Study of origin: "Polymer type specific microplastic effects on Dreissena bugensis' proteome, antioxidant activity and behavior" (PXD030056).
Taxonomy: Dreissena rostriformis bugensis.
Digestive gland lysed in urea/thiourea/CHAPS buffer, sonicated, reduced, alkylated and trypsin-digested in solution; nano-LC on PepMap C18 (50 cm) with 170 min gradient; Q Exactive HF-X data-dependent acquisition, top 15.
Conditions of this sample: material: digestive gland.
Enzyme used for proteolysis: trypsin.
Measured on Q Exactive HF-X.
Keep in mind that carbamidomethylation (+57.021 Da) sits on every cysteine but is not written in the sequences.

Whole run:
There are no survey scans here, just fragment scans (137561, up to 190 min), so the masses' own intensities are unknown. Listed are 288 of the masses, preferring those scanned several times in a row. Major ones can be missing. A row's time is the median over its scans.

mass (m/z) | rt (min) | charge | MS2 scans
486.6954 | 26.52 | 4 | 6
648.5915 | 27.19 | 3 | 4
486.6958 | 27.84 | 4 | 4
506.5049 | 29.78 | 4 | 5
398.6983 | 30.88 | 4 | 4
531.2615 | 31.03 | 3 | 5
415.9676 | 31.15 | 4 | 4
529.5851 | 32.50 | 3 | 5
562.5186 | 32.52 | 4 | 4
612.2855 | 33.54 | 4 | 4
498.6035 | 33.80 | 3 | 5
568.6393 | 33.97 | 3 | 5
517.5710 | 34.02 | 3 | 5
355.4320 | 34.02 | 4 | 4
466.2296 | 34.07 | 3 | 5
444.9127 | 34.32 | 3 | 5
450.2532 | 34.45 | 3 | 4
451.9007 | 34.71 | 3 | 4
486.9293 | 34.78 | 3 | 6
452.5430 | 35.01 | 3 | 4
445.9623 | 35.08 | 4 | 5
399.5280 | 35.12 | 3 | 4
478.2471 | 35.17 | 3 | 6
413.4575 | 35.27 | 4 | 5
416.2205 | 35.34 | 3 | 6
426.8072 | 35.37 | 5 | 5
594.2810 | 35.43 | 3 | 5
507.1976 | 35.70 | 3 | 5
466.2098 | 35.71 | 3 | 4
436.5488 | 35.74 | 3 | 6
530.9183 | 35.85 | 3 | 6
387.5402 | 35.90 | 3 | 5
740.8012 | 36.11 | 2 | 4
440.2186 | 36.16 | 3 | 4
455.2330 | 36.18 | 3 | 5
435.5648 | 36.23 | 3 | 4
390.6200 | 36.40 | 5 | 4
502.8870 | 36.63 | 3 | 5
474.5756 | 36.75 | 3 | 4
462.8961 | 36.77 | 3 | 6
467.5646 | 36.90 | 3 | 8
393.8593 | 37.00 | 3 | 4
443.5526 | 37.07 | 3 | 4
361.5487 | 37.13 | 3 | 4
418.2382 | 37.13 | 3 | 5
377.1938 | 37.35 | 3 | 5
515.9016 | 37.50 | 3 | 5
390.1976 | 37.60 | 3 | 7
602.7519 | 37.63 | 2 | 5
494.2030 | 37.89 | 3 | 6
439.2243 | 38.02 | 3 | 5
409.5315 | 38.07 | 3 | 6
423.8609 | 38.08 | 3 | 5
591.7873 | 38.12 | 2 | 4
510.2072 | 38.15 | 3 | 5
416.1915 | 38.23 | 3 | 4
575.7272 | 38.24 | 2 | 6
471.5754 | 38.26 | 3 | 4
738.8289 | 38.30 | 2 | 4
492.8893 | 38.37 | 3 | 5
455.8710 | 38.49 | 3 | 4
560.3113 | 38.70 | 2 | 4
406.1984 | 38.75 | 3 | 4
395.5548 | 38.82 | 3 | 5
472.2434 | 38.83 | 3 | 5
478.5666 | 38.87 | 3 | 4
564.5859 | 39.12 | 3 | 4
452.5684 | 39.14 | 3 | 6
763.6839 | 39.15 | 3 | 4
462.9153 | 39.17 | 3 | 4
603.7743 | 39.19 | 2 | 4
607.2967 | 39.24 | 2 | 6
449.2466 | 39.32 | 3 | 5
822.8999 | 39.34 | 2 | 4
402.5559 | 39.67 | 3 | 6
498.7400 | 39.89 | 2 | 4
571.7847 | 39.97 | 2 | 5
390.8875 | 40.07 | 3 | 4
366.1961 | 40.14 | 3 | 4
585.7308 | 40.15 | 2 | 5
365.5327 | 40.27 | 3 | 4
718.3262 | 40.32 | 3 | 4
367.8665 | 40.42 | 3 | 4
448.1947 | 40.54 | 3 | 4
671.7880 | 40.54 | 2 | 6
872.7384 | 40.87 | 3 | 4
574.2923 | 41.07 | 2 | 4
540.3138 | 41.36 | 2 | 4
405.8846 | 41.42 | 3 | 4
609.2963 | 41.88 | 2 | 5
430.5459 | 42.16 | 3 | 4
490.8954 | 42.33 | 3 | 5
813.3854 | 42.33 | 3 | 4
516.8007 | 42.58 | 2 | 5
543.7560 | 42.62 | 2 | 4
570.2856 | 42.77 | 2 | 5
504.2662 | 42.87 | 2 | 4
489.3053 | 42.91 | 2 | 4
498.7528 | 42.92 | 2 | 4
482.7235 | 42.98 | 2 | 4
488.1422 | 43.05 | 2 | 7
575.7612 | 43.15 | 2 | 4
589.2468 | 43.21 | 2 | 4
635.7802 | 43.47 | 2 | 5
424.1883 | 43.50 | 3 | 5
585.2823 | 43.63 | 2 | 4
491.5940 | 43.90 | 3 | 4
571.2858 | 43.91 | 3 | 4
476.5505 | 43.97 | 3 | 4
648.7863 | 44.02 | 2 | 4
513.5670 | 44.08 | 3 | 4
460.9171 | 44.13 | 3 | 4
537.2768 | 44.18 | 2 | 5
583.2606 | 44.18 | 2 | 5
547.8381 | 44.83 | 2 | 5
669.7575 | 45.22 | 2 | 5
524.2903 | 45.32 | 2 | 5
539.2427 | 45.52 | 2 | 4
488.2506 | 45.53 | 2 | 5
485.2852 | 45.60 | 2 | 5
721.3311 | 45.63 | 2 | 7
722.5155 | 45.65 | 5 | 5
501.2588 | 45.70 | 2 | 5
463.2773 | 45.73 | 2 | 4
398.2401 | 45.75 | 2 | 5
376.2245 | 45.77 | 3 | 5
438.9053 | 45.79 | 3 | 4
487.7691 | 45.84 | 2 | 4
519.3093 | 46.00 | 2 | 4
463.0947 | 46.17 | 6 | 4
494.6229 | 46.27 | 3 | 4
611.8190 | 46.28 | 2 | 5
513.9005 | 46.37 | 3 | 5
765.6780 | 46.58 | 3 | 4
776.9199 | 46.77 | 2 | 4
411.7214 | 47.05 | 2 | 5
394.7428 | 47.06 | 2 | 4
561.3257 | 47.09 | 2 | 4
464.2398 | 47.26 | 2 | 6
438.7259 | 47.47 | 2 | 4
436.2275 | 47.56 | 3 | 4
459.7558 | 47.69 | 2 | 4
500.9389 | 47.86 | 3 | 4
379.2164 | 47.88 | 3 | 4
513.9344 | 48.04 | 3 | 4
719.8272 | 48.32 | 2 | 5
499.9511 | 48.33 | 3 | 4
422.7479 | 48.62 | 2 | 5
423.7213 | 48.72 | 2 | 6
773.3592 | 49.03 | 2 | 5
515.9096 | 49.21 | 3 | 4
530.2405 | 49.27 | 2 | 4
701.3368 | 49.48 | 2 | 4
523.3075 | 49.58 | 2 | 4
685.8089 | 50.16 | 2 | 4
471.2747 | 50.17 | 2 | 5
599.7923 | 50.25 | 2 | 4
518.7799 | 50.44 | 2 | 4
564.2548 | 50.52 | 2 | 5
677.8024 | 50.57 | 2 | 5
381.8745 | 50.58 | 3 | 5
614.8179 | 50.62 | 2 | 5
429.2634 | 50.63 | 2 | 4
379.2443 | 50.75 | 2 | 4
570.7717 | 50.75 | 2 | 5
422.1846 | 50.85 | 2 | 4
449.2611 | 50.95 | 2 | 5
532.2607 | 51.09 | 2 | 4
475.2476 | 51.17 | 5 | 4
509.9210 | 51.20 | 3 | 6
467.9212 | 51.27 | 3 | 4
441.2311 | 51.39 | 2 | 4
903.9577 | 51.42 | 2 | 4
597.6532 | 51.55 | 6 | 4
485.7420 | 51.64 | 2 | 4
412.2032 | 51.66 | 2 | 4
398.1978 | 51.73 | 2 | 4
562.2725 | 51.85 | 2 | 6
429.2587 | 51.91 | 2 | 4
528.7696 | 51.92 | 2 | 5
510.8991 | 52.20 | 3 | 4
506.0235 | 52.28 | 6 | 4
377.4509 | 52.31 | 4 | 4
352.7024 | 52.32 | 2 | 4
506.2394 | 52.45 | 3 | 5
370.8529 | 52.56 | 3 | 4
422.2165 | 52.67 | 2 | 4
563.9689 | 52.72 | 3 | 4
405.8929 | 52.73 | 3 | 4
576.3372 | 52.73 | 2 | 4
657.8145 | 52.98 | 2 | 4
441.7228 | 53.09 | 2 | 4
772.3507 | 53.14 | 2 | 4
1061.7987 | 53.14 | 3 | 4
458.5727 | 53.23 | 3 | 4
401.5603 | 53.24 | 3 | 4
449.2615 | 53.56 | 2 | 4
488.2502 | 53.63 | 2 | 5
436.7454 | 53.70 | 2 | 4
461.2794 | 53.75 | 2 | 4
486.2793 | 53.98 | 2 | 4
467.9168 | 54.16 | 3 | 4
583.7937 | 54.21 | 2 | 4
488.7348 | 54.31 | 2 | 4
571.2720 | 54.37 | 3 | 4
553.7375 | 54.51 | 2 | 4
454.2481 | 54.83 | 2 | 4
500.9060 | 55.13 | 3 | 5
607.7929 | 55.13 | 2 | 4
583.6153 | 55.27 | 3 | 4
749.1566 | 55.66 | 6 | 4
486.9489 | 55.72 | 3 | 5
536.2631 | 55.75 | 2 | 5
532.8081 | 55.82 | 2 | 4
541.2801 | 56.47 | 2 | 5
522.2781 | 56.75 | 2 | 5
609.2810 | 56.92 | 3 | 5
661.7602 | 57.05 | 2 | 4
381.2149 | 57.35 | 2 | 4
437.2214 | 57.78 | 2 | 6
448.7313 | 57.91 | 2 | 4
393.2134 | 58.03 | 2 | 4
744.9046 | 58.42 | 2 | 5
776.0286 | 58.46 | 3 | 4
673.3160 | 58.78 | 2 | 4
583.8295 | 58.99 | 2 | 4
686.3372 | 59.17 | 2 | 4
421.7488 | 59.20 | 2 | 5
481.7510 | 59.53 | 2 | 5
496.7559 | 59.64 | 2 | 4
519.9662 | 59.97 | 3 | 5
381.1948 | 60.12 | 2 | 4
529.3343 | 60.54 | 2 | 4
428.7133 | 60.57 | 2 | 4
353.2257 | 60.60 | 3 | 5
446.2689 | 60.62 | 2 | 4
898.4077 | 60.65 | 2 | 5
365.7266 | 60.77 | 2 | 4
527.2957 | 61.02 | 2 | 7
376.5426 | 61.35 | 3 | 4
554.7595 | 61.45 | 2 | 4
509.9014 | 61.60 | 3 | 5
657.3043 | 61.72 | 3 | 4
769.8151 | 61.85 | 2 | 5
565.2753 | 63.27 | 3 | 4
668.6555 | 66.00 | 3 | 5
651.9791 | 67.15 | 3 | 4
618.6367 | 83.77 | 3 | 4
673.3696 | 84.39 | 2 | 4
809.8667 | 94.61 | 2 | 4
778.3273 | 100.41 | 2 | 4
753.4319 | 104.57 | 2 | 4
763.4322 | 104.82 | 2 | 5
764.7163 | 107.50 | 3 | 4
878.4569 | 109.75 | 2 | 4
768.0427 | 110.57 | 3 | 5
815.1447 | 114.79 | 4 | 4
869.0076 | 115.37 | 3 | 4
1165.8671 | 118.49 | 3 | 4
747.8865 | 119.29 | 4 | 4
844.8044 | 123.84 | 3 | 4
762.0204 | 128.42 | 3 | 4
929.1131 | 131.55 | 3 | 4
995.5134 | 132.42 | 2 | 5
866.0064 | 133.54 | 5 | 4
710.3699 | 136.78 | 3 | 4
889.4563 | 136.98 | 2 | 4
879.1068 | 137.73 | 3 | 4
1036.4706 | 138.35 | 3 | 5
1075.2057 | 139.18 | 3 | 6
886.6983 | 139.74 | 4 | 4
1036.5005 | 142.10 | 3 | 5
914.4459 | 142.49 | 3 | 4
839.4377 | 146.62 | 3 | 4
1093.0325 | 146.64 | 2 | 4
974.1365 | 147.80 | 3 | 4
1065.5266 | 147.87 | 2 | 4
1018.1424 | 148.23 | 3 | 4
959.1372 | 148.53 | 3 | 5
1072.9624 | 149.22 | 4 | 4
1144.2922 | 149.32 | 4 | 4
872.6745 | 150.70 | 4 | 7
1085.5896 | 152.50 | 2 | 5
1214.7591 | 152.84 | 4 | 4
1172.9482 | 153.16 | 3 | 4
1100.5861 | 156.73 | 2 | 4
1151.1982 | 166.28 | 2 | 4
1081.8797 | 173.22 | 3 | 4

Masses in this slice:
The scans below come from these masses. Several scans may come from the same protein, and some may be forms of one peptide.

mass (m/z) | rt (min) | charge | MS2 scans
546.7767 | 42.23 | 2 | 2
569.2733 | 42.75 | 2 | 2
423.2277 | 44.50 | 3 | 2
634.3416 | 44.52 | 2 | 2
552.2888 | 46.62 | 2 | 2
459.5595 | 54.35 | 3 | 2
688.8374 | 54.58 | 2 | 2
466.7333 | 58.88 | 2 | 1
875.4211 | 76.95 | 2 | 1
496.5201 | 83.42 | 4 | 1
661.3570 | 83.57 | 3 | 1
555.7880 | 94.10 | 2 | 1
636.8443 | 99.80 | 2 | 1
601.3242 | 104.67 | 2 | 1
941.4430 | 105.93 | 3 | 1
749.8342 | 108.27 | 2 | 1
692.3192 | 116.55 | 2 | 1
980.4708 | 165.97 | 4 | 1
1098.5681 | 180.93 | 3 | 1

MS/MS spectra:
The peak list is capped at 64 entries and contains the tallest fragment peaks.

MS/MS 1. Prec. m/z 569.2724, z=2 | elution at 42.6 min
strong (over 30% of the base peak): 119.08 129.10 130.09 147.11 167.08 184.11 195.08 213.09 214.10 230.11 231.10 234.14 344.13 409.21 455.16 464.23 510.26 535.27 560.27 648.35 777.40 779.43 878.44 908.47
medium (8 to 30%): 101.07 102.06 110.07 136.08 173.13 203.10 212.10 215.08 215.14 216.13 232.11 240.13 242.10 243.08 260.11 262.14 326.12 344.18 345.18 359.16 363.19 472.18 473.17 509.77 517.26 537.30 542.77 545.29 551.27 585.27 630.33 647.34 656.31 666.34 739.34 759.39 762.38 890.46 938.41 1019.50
First choice: QMTEIATESK [90%]
Annotated peaks: 147.11 = y1, 234.14 = y2, 363.19 = y3, 464.23 = y4, 535.27 = y5, 648.35 = y6, 777.40 = y7, 878.44 = y8, 260.11 = b2, 129.10 = y1-H2O, 130.09 = y1-NH3, 216.13 = y2-H2O, 345.18 = y3-H2O, 517.26 = y5-H2O, 759.39 = y7-H2O, 242.10 = b2-H2O, 243.08 = b2-NH3, 344.13 = b3-NH3, 472.18 = b4-H2O, 473.17 = b4-NH3, 585.27 = b5-H2O, 656.31 = b6-H2O, 101.07 = a1, 232.11 = a2, 560.27 = parent-H2O++, 203.10 = int. TE-CO, 213.09 = int. TE-H2O, 231.10 = int. TE, 344.18 = int. TEI, 102.06 = imm. E

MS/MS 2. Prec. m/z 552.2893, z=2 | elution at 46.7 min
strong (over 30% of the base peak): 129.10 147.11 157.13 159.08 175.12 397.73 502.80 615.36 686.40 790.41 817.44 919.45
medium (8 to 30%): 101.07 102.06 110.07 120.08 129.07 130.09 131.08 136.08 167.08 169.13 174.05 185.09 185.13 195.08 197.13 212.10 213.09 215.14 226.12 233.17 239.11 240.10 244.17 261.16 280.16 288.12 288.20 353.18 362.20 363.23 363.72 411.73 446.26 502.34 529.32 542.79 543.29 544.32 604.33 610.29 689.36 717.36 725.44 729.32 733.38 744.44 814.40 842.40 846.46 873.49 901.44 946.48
First choice: ALETSNEALR [85%]
Annotated peaks: 175.12 = y1, 288.20 = y2, 689.36 = y6, 790.41 = y7, 919.45 = y8, 185.13 = b2, 901.44 = y8-H2O, 157.13 = a2, 102.06 = imm. E

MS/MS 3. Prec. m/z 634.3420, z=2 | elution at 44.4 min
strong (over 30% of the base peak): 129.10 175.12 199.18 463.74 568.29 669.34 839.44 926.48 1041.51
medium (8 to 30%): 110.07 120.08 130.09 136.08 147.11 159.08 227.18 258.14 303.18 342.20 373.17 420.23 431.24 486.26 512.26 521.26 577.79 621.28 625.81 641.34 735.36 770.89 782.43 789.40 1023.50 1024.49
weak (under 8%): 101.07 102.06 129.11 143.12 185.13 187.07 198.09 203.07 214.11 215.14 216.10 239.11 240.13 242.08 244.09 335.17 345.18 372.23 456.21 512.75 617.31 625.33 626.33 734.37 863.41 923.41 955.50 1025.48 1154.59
First choice: LLDSGITHQQR [99%]
Annotated peaks: 175.12 = y1, 303.18 = y2, 431.24 = y3, 568.29 = y4, 669.34 = y5, 335.17 = y5++, 782.43 = y6, 839.44 = y7, 420.23 = y7++, 926.48 = y8, 463.74 = y8++, 1041.51 = y9, 521.26 = y9++, 1154.59 = y10, 577.79 = y10++, 227.18 = b2, 342.20 = b3, 486.26 = b5, 1023.50 = y9-H2O, 512.26 = y9-H2O++, 199.18 = a2, 625.33 = parent-H2O++, 203.07 = int. DS, 215.14 = int. IT, 239.11 = int. TH, 240.13 = int. SGI-H2O, 258.14 = int. SGI, 373.17 = int. LDSG, 101.07 = imm. Q, 110.07 = imm. H, 129.11 = imm. R

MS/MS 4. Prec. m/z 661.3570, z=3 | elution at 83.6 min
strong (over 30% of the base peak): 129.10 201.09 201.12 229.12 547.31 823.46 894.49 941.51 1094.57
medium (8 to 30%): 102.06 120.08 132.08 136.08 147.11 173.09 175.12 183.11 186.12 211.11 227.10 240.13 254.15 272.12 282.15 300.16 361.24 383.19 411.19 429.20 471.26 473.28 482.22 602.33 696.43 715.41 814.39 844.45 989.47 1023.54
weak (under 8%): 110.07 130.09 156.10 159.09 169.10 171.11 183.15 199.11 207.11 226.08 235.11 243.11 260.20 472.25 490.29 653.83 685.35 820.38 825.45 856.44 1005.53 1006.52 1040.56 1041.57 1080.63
First choice: GKAEDALEKVPEIEANIR [99%]
Annotated peaks: 175.12 = y1, 473.28 = y4, 602.33 = y5, 715.41 = y6, 844.45 = y7, 941.51 = y8, 471.26 = y8++, 1040.56 = y9, 186.12 = b2, 685.35 = b7, 814.39 = b8, 1041.57 = b10, 169.10 = b2-NH3, 240.13 = b3-NH3, 120.08 = b3-H2O++, 1023.54 = b10-H2O, 102.06 = imm. E
Further peaks fit a co-eluting peptide: EVAEAYLGETIK [z=2] - 147.11 = y1, 229.12 = b2, 260.20 = y2, 300.16 = b3, 361.24 = y3, 429.20 = b4, 490.29 = y4, 547.31 = y5, 823.46 = y7, 894.49 = y8, 1094.57 = y10

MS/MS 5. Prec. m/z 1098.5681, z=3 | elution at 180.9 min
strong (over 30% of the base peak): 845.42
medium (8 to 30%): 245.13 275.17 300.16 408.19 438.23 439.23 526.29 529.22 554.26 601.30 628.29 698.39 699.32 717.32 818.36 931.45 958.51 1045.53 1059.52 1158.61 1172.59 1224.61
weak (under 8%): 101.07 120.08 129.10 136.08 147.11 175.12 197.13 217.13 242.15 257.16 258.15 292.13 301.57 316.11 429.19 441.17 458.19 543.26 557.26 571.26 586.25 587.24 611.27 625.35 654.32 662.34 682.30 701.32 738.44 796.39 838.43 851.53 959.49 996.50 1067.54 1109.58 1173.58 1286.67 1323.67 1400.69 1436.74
First choice: IGEEQAAPSIIDVIIEGSGQQISIPFYYQK [99%]
Annotated peaks: 147.11 = y1, 275.17 = y2, 438.23 = y3, 601.30 = y4, 845.42 = y6, 958.51 = y7, 1045.53 = y8, 1158.61 = y9, 1286.67 = y10, 300.16 = b3, 429.19 = b4, 557.26 = b5, 628.29 = b6, 699.32 = b7, 796.39 = b8, 996.50 = b10, 1109.58 = b11, 1224.61 = b12, 1323.67 = b13, 1436.74 = b14, 129.10 = y1-H2O, 257.16 = y2-H2O, 258.15 = y2-NH3, 611.27 = b6-NH3, 682.30 = b7-NH3, 217.13 = int. PF-CO, 242.15 = int. QI, 245.13 = int. PF, 292.13 = int. YQ, 316.11 = int. GEE, 408.19 = int. PFY, 526.29 = int. PSIID, 625.35 = int. PSIIDV, 101.07 = imm. Q, 120.08 = imm. F, 136.08 = imm. Y

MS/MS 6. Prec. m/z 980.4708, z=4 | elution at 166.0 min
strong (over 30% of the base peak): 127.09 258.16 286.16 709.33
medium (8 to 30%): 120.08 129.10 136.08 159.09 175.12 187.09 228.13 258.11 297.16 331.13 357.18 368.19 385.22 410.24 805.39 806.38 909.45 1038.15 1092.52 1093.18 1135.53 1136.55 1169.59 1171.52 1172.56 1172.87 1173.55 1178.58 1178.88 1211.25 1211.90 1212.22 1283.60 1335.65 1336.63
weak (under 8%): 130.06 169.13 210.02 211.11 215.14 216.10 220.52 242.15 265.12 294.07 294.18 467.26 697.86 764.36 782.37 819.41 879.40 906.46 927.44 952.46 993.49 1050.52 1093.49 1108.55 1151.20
First choice: VWVQEYSQDLSELEKDVQNVKDIM(ox)DSLPTGCFK with an M+2 precursor [50%]; or VWVQEYSQDLSELEKDVQN(deam)VKDIM(ox)DSLPTGCFK with an M+1 precursor [30%]; or VWVQEYSQDLSELEKDVQ(deam)NVKDIM(ox)DSLPTGCFK with an M+1 precursor [5%]
Deamidation and a 13C precursor both add about 1 Da.
Annotated peaks for the leading candidate: 294.18 = y2, 709.33 = y6, 909.45 = y8, 1171.52 = y10, 764.36 = y13++, 1038.15 = y27+++, 1092.52 = y28+++, 1135.53 = y29+++, 1211.25 = y31+++, 286.16 = b2, 385.22 = b3, 805.39 = b6, 1335.65 = b11, 129.10 = y1-H2O, 258.16 = a2, 216.10 = int. SQ, 228.13 = int. VQ, 258.11 = int. QE, 331.13 = int. SQD, 357.18 = int. VQE, 120.08 = imm. F, 136.08 = imm. Y, 159.09 = imm. W

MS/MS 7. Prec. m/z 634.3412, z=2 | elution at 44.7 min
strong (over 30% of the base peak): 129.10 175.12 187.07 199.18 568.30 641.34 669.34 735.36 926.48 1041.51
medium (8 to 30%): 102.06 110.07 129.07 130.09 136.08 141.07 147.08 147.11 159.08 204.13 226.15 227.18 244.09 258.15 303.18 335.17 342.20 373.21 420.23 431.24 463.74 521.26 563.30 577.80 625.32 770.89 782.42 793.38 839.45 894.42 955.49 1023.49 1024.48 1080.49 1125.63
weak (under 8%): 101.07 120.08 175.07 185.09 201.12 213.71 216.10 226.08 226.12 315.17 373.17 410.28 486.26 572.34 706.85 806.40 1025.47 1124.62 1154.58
Same precursor as scan 3 and at about the same time. The peaks in common include that scan's y7, y7++, y8, y8++, y9, y9++, y10 and y10++.
First choice: LLDSGITHQQR [99%]
Annotated peaks: 175.12 = y1, 303.18 = y2, 431.24 = y3, 568.30 = y4, 669.34 = y5, 335.17 = y5++, 782.42 = y6, 839.45 = y7, 420.23 = y7++, 926.48 = y8, 463.74 = y8++, 1041.51 = y9, 521.26 = y9++, 1154.58 = y10, 577.80 = y10++, 227.18 = b2, 342.20 = b3, 486.26 = b5, 1023.49 = y9-H2O, 1024.48 = y9-NH3, 199.18 = a2, 258.15 = int. SGI, 373.17 = int. LDSG, 101.07 = imm. Q, 110.07 = imm. H

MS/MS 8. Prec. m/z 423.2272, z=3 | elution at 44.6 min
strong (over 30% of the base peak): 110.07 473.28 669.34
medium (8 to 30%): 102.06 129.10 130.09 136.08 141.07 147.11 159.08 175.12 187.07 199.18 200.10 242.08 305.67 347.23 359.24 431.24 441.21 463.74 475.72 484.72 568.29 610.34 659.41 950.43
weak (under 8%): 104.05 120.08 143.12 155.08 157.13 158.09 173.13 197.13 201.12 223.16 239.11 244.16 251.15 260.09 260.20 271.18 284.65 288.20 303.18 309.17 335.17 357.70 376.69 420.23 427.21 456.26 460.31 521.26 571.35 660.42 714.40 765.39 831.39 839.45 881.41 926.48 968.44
Same neutral mass as scan 7, at another charge and at about the same time. Shared peaks include scan 7's y4, y5, y5++, y7, y7++, y8, y8++ and y9++.
First choice: LLDSGITHQQR [90%]
Annotated peaks: 175.12 = y1, 303.18 = y2, 431.24 = y3, 568.29 = y4, 284.65 = y4++, 669.34 = y5, 335.17 = y5++, 839.45 = y7, 420.23 = y7++, 926.48 = y8, 463.74 = y8++, 521.26 = y9++, 158.09 = y1-NH3, 765.39 = y6-NH3, 199.18 = a2, 242.08 = int. DSG-H2O, 260.09 = int. DSG, 110.07 = imm. H
Further peaks fit a co-eluting peptide: HIRDETESLHNALR [z=4] - 251.15 = b2, 288.20 = y2, 359.24 = y3, 473.28 = y4, 610.34 = y5, 881.41 = b7, 968.44 = b8

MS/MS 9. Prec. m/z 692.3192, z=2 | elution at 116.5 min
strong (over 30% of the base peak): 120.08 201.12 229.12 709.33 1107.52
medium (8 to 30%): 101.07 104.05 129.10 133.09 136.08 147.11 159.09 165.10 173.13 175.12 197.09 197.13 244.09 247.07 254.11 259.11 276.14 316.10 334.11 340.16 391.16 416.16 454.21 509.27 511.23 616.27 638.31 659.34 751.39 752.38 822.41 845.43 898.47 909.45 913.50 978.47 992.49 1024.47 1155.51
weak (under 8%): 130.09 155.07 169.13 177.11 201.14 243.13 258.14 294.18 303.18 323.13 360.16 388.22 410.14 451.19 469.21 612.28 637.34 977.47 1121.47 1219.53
First choice: DIMDSLPTGCFK [99%]
Annotated peaks: 147.11 = y1, 294.18 = y2, 454.21 = y3, 511.23 = y4, 612.28 = y5, 709.33 = y6, 822.41 = y7, 909.45 = y8, 1024.47 = y9, 1155.51 = y10, 229.12 = b2, 360.16 = b3, 129.10 = y1-H2O, 130.09 = y1-NH3, 1219.53 = b11-H2O, 201.12 = a2, 247.07 = int. MD, 316.10 = int. MDS-H2O, 334.11 = int. MDS, 416.16 = int. PTGC, 104.05 = imm. M, 120.08 = imm. F

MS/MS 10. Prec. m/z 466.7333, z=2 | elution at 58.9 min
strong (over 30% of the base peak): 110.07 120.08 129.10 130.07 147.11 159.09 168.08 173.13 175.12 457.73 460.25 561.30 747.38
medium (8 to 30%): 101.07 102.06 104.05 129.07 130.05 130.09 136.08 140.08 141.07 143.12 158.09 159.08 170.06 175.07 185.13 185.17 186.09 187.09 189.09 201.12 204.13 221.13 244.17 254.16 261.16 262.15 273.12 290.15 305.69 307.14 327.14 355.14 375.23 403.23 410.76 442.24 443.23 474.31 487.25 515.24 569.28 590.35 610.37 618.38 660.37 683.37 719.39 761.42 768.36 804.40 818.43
First choice: QGWTGLDR [99%]
Annotated peaks: 175.12 = y1, 290.15 = y2, 403.23 = y3, 460.25 = y4, 561.30 = y5, 747.38 = y6, 804.40 = y7, 186.09 = b2, 273.12 = y2-NH3, 442.24 = y4-H2O, 168.08 = b2-H2O, 355.14 = b3-NH3, 101.07 = a1, 158.09 = a2, 457.73 = parent-H2O++, 159.09 = imm. W

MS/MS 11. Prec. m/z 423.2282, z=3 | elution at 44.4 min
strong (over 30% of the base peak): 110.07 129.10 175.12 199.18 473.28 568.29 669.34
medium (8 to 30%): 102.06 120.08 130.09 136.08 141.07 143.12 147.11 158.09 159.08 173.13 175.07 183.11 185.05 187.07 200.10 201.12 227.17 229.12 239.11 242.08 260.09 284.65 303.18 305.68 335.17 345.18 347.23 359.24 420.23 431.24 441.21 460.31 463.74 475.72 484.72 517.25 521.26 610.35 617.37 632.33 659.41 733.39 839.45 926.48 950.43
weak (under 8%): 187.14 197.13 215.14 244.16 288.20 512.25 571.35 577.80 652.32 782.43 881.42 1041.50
The same precursor as scan 8 and at about the same time. The peaks in common include scan 8's y4++, y5, y5++, y7, y7++, y8, y8++ and y9++.
First choice: LLDSGITHQQR [99%]
Annotated peaks: 175.12 = y1, 303.18 = y2, 431.24 = y3, 568.29 = y4, 284.65 = y4++, 669.34 = y5, 335.17 = y5++, 782.43 = y6, 839.45 = y7, 420.23 = y7++, 926.48 = y8, 463.74 = y8++, 1041.50 = y9, 521.26 = y9++, 577.80 = y10++, 227.17 = b2, 158.09 = y1-NH3, 652.32 = y5-NH3, 512.25 = y9-H2O++, 199.18 = a2, 187.14 = int. IT-CO, 197.13 = int. IT-H2O, 201.12 = int. LD-CO, 215.14 = int. IT, 229.12 = int. LD, 239.11 = int. TH, 242.08 = int. DSG-H2O, 260.09 = int. DSG, 110.07 = imm. H

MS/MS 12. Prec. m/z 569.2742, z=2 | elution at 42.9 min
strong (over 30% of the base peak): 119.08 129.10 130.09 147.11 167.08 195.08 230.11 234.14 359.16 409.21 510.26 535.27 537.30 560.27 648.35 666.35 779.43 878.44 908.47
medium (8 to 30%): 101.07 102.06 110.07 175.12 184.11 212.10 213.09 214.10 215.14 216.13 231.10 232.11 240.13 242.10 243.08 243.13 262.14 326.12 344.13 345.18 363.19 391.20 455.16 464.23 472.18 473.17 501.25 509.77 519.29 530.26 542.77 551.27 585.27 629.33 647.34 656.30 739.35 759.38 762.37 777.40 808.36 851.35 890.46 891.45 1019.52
Same precursor as scan 1 and at about the same time. Shared peaks include that scan's y1, y2, y3, y4, y5, y6, y7 and y8.
First choice: QMTEIATESK [99%]
Annotated peaks: 147.11 = y1, 234.14 = y2, 363.19 = y3, 464.23 = y4, 535.27 = y5, 648.35 = y6, 777.40 = y7, 878.44 = y8, 129.10 = y1-H2O, 130.09 = y1-NH3, 216.13 = y2-H2O, 345.18 = y3-H2O, 759.38 = y7-H2O, 242.10 = b2-H2O, 243.08 = b2-NH3, 344.13 = b3-NH3, 472.18 = b4-H2O, 473.17 = b4-NH3, 585.27 = b5-H2O, 656.30 = b6-H2O, 101.07 = a1, 232.11 = a2, 560.27 = parent-H2O++, 102.06 = imm. E

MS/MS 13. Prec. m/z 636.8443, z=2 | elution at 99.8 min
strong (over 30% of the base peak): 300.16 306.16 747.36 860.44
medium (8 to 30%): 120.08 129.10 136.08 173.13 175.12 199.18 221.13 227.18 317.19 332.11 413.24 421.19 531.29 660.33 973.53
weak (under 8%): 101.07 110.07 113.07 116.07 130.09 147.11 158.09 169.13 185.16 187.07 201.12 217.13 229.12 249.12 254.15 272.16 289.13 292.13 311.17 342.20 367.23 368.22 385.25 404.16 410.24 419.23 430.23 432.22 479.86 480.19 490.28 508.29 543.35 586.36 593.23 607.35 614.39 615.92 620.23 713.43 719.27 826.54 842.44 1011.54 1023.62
First choice: ADLLLSEVDAAR [99%]
Annotated peaks: 175.12 = y1, 317.19 = y3, 432.22 = y4, 531.29 = y5, 660.33 = y6, 747.36 = y7, 860.44 = y8, 973.53 = y9, 187.07 = b2, 300.16 = b3, 413.24 = b4, 158.09 = y1-NH3, 842.44 = y8-H2O, 272.16 = a3, 385.25 = a4, 173.13 = int. LS-CO, 199.18 = int. LL-CO, 201.12 = int. LS, 227.18 = int. LL, 229.12 = int. DL, 342.20 = int. DLL

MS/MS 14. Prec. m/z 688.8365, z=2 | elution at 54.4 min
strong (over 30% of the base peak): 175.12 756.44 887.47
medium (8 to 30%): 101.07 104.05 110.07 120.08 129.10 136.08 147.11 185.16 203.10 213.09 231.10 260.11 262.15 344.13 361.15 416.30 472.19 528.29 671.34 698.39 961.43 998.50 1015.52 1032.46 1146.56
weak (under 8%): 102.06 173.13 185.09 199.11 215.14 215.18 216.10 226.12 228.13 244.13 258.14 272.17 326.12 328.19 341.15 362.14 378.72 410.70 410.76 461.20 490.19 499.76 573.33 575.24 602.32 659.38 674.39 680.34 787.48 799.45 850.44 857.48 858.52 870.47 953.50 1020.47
First choice: ETMQMPQDIKR [99%]
Annotated peaks: 175.12 = y1, 416.30 = y3, 659.38 = y5, 756.44 = y6, 378.72 = y6++, 887.47 = y7, 1015.52 = y8, 1146.56 = y9, 231.10 = b2, 362.14 = b3, 490.19 = b4, 998.50 = y8-NH3, 499.76 = y8-NH3++, 213.09 = b2-H2O, 344.13 = b3-H2O, 472.19 = b4-H2O, 102.06 = a1, 203.10 = a2, 226.12 = int. PQ, 260.11 = int. MQ, 341.15 = int. PQD, 361.15 = int. TMQ, 101.07 = imm. Q, 104.05 = imm. M

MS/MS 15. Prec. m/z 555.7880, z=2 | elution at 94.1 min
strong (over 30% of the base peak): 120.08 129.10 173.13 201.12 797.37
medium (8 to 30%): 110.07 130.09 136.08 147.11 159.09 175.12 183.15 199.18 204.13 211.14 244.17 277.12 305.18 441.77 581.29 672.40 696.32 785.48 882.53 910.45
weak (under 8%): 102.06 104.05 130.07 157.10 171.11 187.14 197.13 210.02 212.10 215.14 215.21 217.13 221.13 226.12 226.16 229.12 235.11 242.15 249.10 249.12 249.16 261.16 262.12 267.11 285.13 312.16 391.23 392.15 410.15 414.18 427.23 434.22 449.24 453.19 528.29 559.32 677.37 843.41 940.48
First choice: SIITDFETGK [99%]
Annotated peaks: 147.11 = y1, 204.13 = y2, 305.18 = y3, 434.22 = y4, 581.29 = y5, 696.32 = y6, 797.37 = y7, 910.45 = y8, 201.12 = b2, 129.10 = y1-H2O, 130.09 = y1-NH3, 173.13 = a2, 187.14 = int. IT-CO, 197.13 = int. IT-H2O, 215.14 = int. IT, 249.12 = int. FE-CO, 277.12 = int. FE, 392.15 = int. DFE, 102.06 = imm. E, 120.08 = imm. F

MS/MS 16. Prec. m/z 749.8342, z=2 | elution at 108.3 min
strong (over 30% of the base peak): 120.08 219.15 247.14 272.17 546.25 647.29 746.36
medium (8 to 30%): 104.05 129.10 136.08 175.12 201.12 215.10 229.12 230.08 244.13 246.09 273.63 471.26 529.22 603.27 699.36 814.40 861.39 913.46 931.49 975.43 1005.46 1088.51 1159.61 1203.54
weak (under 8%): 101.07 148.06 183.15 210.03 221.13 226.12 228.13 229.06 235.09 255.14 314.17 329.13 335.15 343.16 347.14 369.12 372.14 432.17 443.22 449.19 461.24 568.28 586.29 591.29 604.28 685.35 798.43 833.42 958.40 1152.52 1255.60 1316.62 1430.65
First choice: MNTFGDEIFGDPR [95%]
Annotated peaks: 175.12 = y1, 272.17 = y2, 591.29 = y5, 833.42 = y7, 1005.46 = y9, 1152.52 = y10, 246.09 = b2, 347.14 = b3, 255.14 = y2-NH3, 229.06 = b2-NH3, 329.13 = b3-H2O, 104.05 = imm. M, 120.08 = imm. F
Further peaks fit a co-eluting peptide: FVVDLDKNIDINDVTPNCR [z=3] - 247.14 = b2, 335.15 = y2, 449.19 = y3, 461.24 = b4, 546.25 = y4, 647.29 = y5, 746.36 = y6, 861.39 = y7, 931.49 = b8, 975.43 = y8, 1088.51 = y9, 1159.61 = b10, 1203.54 = y10, 1316.62 = y11

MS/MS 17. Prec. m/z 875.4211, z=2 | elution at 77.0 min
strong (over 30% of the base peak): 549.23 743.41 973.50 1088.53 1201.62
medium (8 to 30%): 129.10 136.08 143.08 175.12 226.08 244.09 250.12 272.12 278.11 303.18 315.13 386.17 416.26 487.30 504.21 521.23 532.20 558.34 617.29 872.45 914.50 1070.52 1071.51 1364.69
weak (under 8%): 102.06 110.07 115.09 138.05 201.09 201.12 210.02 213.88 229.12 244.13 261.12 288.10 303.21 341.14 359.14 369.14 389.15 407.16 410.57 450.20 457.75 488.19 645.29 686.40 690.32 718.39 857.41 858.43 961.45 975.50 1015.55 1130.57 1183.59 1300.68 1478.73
First choice: AAENYIDTEGQAALQR [99%]
Annotated peaks: 175.12 = y1, 303.18 = y2, 416.26 = y3, 487.30 = y4, 558.34 = y5, 686.40 = y6, 743.41 = y7, 872.45 = y8, 973.50 = y9, 1088.53 = y10, 1201.62 = y11, 1364.69 = y12, 1478.73 = y13, 143.08 = b2, 272.12 = b3, 386.17 = b4, 549.23 = b5, 1070.52 = y10-H2O, 1071.51 = y10-NH3, 1183.59 = y11-H2O, 369.14 = b4-NH3, 532.20 = b5-NH3, 645.29 = b6-NH3, 115.09 = a2, 244.13 = a3, 521.23 = a5, 201.09 = int. AE, 201.12 = int. ID-CO, 226.08 = int. EN-H2O, 229.12 = int. ID, 244.09 = int. EN, 250.12 = int. NY-CO, 278.11 = int. NY, 315.13 = int. AEN, 389.15 = int. ENY-H2O, 407.16 = int. ENY, 102.06 = imm. E, 136.08 = imm. Y

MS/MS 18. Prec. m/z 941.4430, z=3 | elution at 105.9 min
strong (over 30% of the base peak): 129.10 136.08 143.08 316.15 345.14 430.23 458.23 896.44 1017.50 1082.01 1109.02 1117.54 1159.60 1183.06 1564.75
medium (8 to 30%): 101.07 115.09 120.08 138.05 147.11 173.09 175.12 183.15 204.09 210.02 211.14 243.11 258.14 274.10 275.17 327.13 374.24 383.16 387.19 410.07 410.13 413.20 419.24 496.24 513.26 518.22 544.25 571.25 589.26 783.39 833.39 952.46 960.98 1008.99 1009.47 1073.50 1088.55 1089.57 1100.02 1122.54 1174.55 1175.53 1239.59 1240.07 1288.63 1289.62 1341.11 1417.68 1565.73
First choice: AASDLMAENQNLFEEAATQREEVQK [99%]
Annotated peaks: 147.11 = y1, 275.17 = y2, 374.24 = y3, 1088.55 = y9, 1159.60 = y10, 1288.63 = y11, 1417.68 = y12, 1564.75 = y13, 896.44 = y15++, 1017.50 = y17++, 1082.01 = y18++, 1117.54 = y19++, 1183.06 = y20++, 1239.59 = y21++, 143.08 = b2, 345.14 = b4, 458.23 = b5, 589.26 = b6, 129.10 = y1-H2O, 258.14 = y2-NH3, 1008.99 = y17-NH3++, 1073.50 = y18-NH3++, 1109.02 = y19-NH3++, 1174.55 = y20-NH3++, 327.13 = b4-H2O, 571.25 = b6-H2O, 115.09 = a2, 430.23 = a5, 173.09 = int. AT, 243.11 = int. NQ, 274.10 = int. ASD, 316.15 = int. SDL, 387.19 = int. ASDL, 101.07 = imm. Q, 120.08 = imm. F

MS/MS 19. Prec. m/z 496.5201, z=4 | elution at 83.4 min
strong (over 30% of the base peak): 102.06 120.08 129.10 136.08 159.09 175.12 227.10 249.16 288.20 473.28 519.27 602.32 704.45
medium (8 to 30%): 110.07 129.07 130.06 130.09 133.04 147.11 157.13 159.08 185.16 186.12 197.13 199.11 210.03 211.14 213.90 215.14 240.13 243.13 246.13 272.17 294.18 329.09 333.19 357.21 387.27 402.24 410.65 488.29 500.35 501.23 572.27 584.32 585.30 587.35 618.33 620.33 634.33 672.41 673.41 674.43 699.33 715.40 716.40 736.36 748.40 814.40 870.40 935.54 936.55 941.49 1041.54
First choice: GKAEDALEKVPEIEANIR with an M+1 precursor [99%]
Annotated peaks: 175.12 = y1, 288.20 = y2, 402.24 = y3, 473.28 = y4, 602.32 = y5, 715.40 = y6, 941.49 = y8, 186.12 = b2, 501.23 = b5, 572.27 = b6, 814.40 = b8, 1041.54 = b10, 634.33 = b12++, 584.32 = y5-H2O, 585.30 = y5-NH3, 240.13 = b3-NH3, 120.08 = b3-H2O++, 357.21 = int. EKV, 102.06 = imm. E

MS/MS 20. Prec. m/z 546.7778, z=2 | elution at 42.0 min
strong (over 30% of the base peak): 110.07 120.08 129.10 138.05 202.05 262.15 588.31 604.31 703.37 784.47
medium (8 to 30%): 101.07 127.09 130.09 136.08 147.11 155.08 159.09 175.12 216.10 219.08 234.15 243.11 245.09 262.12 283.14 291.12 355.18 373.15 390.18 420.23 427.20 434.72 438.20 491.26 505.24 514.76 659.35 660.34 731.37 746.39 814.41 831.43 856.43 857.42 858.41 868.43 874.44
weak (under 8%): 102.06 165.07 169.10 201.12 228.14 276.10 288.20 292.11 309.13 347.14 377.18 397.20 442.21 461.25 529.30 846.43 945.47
First choice: FNQVVQDSR [99%]
Annotated peaks: 175.12 = y1, 262.15 = y2, 377.18 = y3, 505.24 = y4, 604.31 = y5, 703.37 = y6, 831.43 = y7, 945.47 = y8, 262.12 = b2, 390.18 = b3, 588.31 = b5, 814.41 = y7-NH3, 245.09 = b2-NH3, 373.15 = b3-NH3, 101.07 = imm. Q, 120.08 = imm. F

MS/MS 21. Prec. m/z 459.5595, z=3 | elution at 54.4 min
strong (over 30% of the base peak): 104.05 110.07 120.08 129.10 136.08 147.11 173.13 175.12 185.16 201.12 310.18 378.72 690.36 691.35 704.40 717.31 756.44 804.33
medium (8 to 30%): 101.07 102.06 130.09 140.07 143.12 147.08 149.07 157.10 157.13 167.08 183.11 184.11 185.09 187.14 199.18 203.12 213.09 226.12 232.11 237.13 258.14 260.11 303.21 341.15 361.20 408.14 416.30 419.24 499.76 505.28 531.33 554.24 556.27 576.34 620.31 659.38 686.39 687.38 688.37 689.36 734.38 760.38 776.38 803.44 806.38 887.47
The same neutral mass as scan 14, at another charge and at about the same time. Recurring here: scan 14's y1, y3, y5, y6, y6++ and y7.
First choice: ETMQMPQDIKR [99%]
Annotated peaks: 175.12 = y1, 303.21 = y2, 416.30 = y3, 531.33 = y4, 659.38 = y5, 756.44 = y6, 378.72 = y6++, 887.47 = y7, 499.76 = y8-NH3++, 213.09 = b2-H2O, 102.06 = a1, 341.15 = int. PQD, 101.07 = imm. Q, 104.05 = imm. M

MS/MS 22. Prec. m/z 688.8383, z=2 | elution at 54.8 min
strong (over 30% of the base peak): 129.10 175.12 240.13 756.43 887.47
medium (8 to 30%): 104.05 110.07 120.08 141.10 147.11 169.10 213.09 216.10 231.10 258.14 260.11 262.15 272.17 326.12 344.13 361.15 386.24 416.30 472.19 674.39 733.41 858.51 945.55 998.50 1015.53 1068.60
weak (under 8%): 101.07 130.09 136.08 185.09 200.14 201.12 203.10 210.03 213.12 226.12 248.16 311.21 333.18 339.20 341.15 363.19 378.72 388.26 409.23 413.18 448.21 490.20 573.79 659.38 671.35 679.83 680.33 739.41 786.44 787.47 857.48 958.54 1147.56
Same precursor as scan 14 and at about the same time. The peaks in common include that scan's b4, y1, y3, y5, y6, y6++, y7 and y8.
First choice: ETMQMPQDIKR [99%]
Annotated peaks: 175.12 = y1, 416.30 = y3, 659.38 = y5, 756.43 = y6, 378.72 = y6++, 887.47 = y7, 1015.53 = y8, 573.79 = y9++, 231.10 = b2, 490.20 = b4, 739.41 = y6-NH3, 998.50 = y8-NH3, 213.09 = b2-H2O, 344.13 = b3-H2O, 472.19 = b4-H2O, 203.10 = a2, 679.83 = parent-H2O++, 680.33 = parent-NH3++, 226.12 = int. PQ, 260.11 = int. MQ, 341.15 = int. PQD, 361.15 = int. TMQ, 101.07 = imm. Q, 104.05 = imm. M

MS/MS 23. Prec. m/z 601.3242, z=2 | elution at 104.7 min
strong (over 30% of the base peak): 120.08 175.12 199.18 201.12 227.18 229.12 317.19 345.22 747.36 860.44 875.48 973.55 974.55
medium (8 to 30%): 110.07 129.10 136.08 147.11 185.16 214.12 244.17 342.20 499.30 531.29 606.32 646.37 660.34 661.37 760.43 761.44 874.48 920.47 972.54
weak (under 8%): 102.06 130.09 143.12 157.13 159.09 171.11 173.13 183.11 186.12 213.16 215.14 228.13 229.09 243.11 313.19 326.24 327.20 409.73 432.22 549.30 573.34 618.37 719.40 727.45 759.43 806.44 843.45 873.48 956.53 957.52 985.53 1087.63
Relative to scan 13, this peptide measures about 71.04 Da lighter. Shared peaks include scan 13's y1, y3, y4, y5, y6, y7, y8 and y9. Shifted by that mass: scan 13's b3 to 229.12 (b2 here), b4 to 342.20 (b3 here).
First choice: DLLLSEVDAAR [99%]
Annotated peaks: 175.12 = y1, 317.19 = y3, 432.22 = y4, 531.29 = y5, 660.34 = y6, 747.36 = y7, 860.44 = y8, 973.55 = y9, 229.12 = b2, 342.20 = b3, 201.12 = a2, 199.18 = int. LL-CO, 227.18 = int. LL, 102.06 = imm. E

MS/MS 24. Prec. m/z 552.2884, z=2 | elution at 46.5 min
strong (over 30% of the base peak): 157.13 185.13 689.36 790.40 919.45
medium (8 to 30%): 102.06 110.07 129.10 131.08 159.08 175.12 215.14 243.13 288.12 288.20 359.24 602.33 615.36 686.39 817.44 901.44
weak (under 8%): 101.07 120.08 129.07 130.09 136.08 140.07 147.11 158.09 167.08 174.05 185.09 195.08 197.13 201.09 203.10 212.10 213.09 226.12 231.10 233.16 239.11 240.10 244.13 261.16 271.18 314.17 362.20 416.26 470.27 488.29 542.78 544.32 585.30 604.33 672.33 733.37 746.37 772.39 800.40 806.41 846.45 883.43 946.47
The same precursor as scan 2 and at about the same time. The peaks in common include scan 2's b2, y1, y2, y6, y7 and y8.
First choice: ALETSNEALR [99%]
Annotated peaks: 175.12 = y1, 288.20 = y2, 359.24 = y3, 488.29 = y4, 602.33 = y5, 689.36 = y6, 790.40 = y7, 919.45 = y8, 185.13 = b2, 314.17 = b3, 158.09 = y1-NH3, 271.18 = y2-NH3, 470.27 = y4-H2O, 585.30 = y5-NH3, 672.33 = y6-NH3, 772.39 = y7-H2O, 901.44 = y8-H2O, 157.13 = a2, 201.09 = int. EA, 203.10 = int. ET-CO, 213.09 = int. ET-H2O, 215.14 = int. LE-CO, 231.10 = int. ET, 243.13 = int. LE, 102.06 = imm. E

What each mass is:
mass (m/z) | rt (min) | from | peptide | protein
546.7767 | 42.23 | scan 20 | FNQVVQDSR | Laminin subunit gamma-1 (A0A9D4J6N7)
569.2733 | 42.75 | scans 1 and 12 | QMTEIATESK | Laminin subunit gamma-1 (A0A9D4J6N7)
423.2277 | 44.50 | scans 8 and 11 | LLDSGITHQQR | Laminin subunit gamma-1 (A0A9D4J6N7)
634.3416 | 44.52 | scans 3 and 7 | LLDSGITHQQR | Laminin subunit gamma-1 (A0A9D4J6N7)
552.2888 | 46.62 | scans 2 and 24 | ALETSNEALR | Laminin subunit gamma-1 (A0A9D4J6N7)
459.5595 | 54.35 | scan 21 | ETMQMPQDIKR | Laminin subunit gamma-1 (A0A9D4J6N7)
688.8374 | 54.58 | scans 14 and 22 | ETMQMPQDIKR | Laminin subunit gamma-1 (A0A9D4J6N7)
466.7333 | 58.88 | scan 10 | QGWTGLDR | Laminin subunit gamma-1 (A0A9D4J6N7)
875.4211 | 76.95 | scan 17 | AAENYIDTEGQAALQR | Laminin subunit gamma-1 (A0A9D4J6N7)
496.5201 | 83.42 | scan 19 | GKAEDALEKVPEIEANIR with an M+1 precursor | Laminin subunit gamma-1 (A0A9D4J6N7)
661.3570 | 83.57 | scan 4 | GKAEDALEKVPEIEANIR | Laminin subunit gamma-1 (A0A9D4J6N7)
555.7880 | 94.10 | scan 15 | SIITDFETGK | Laminin subunit gamma-1 (A0A9D4J6N7)
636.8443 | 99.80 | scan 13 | ADLLLSEVDAAR | Laminin subunit gamma-1 (A0A9D4J6N7)
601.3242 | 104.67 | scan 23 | DLLLSEVDAAR | Laminin subunit gamma-1 (A0A9D4J6N7)
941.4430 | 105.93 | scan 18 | AASDLMAENQNLFEEAATQREEVQK | Laminin subunit gamma-1 (A0A9D4J6N7)
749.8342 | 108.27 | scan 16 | MNTFGDEIFGDPR | Laminin subunit gamma-1 (A0A9D4J6N7)
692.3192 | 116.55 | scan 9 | DIMDSLPTGCFK | Laminin subunit gamma-1 (A0A9D4J6N7)
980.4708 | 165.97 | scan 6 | VWVQEYSQDLSELEKDVQNVKDIM(ox)DSLPTGCFK with an M+2 precursor (uncertain) | Laminin subunit gamma-1 (A0A9D4J6N7)
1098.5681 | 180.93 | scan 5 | IGEEQAAPSIIDVIIEGSGQQISIPFYYQK | a variant or close relative of Laminin subunit gamma-1 (A0A9D4J6N7)

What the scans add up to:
- Scans 1, 2, 3, 4, 5, 6, 7, 8, 9, 10, 11, 12, 13, 14, 15, 16, 17, 18, 19, 20, 21, 22, 23 and 24: 16 peptides of Laminin subunit gamma-1 (DPMN_151624, A0A9D4J6N7, Dreissena polymorpha) or of its close relatives.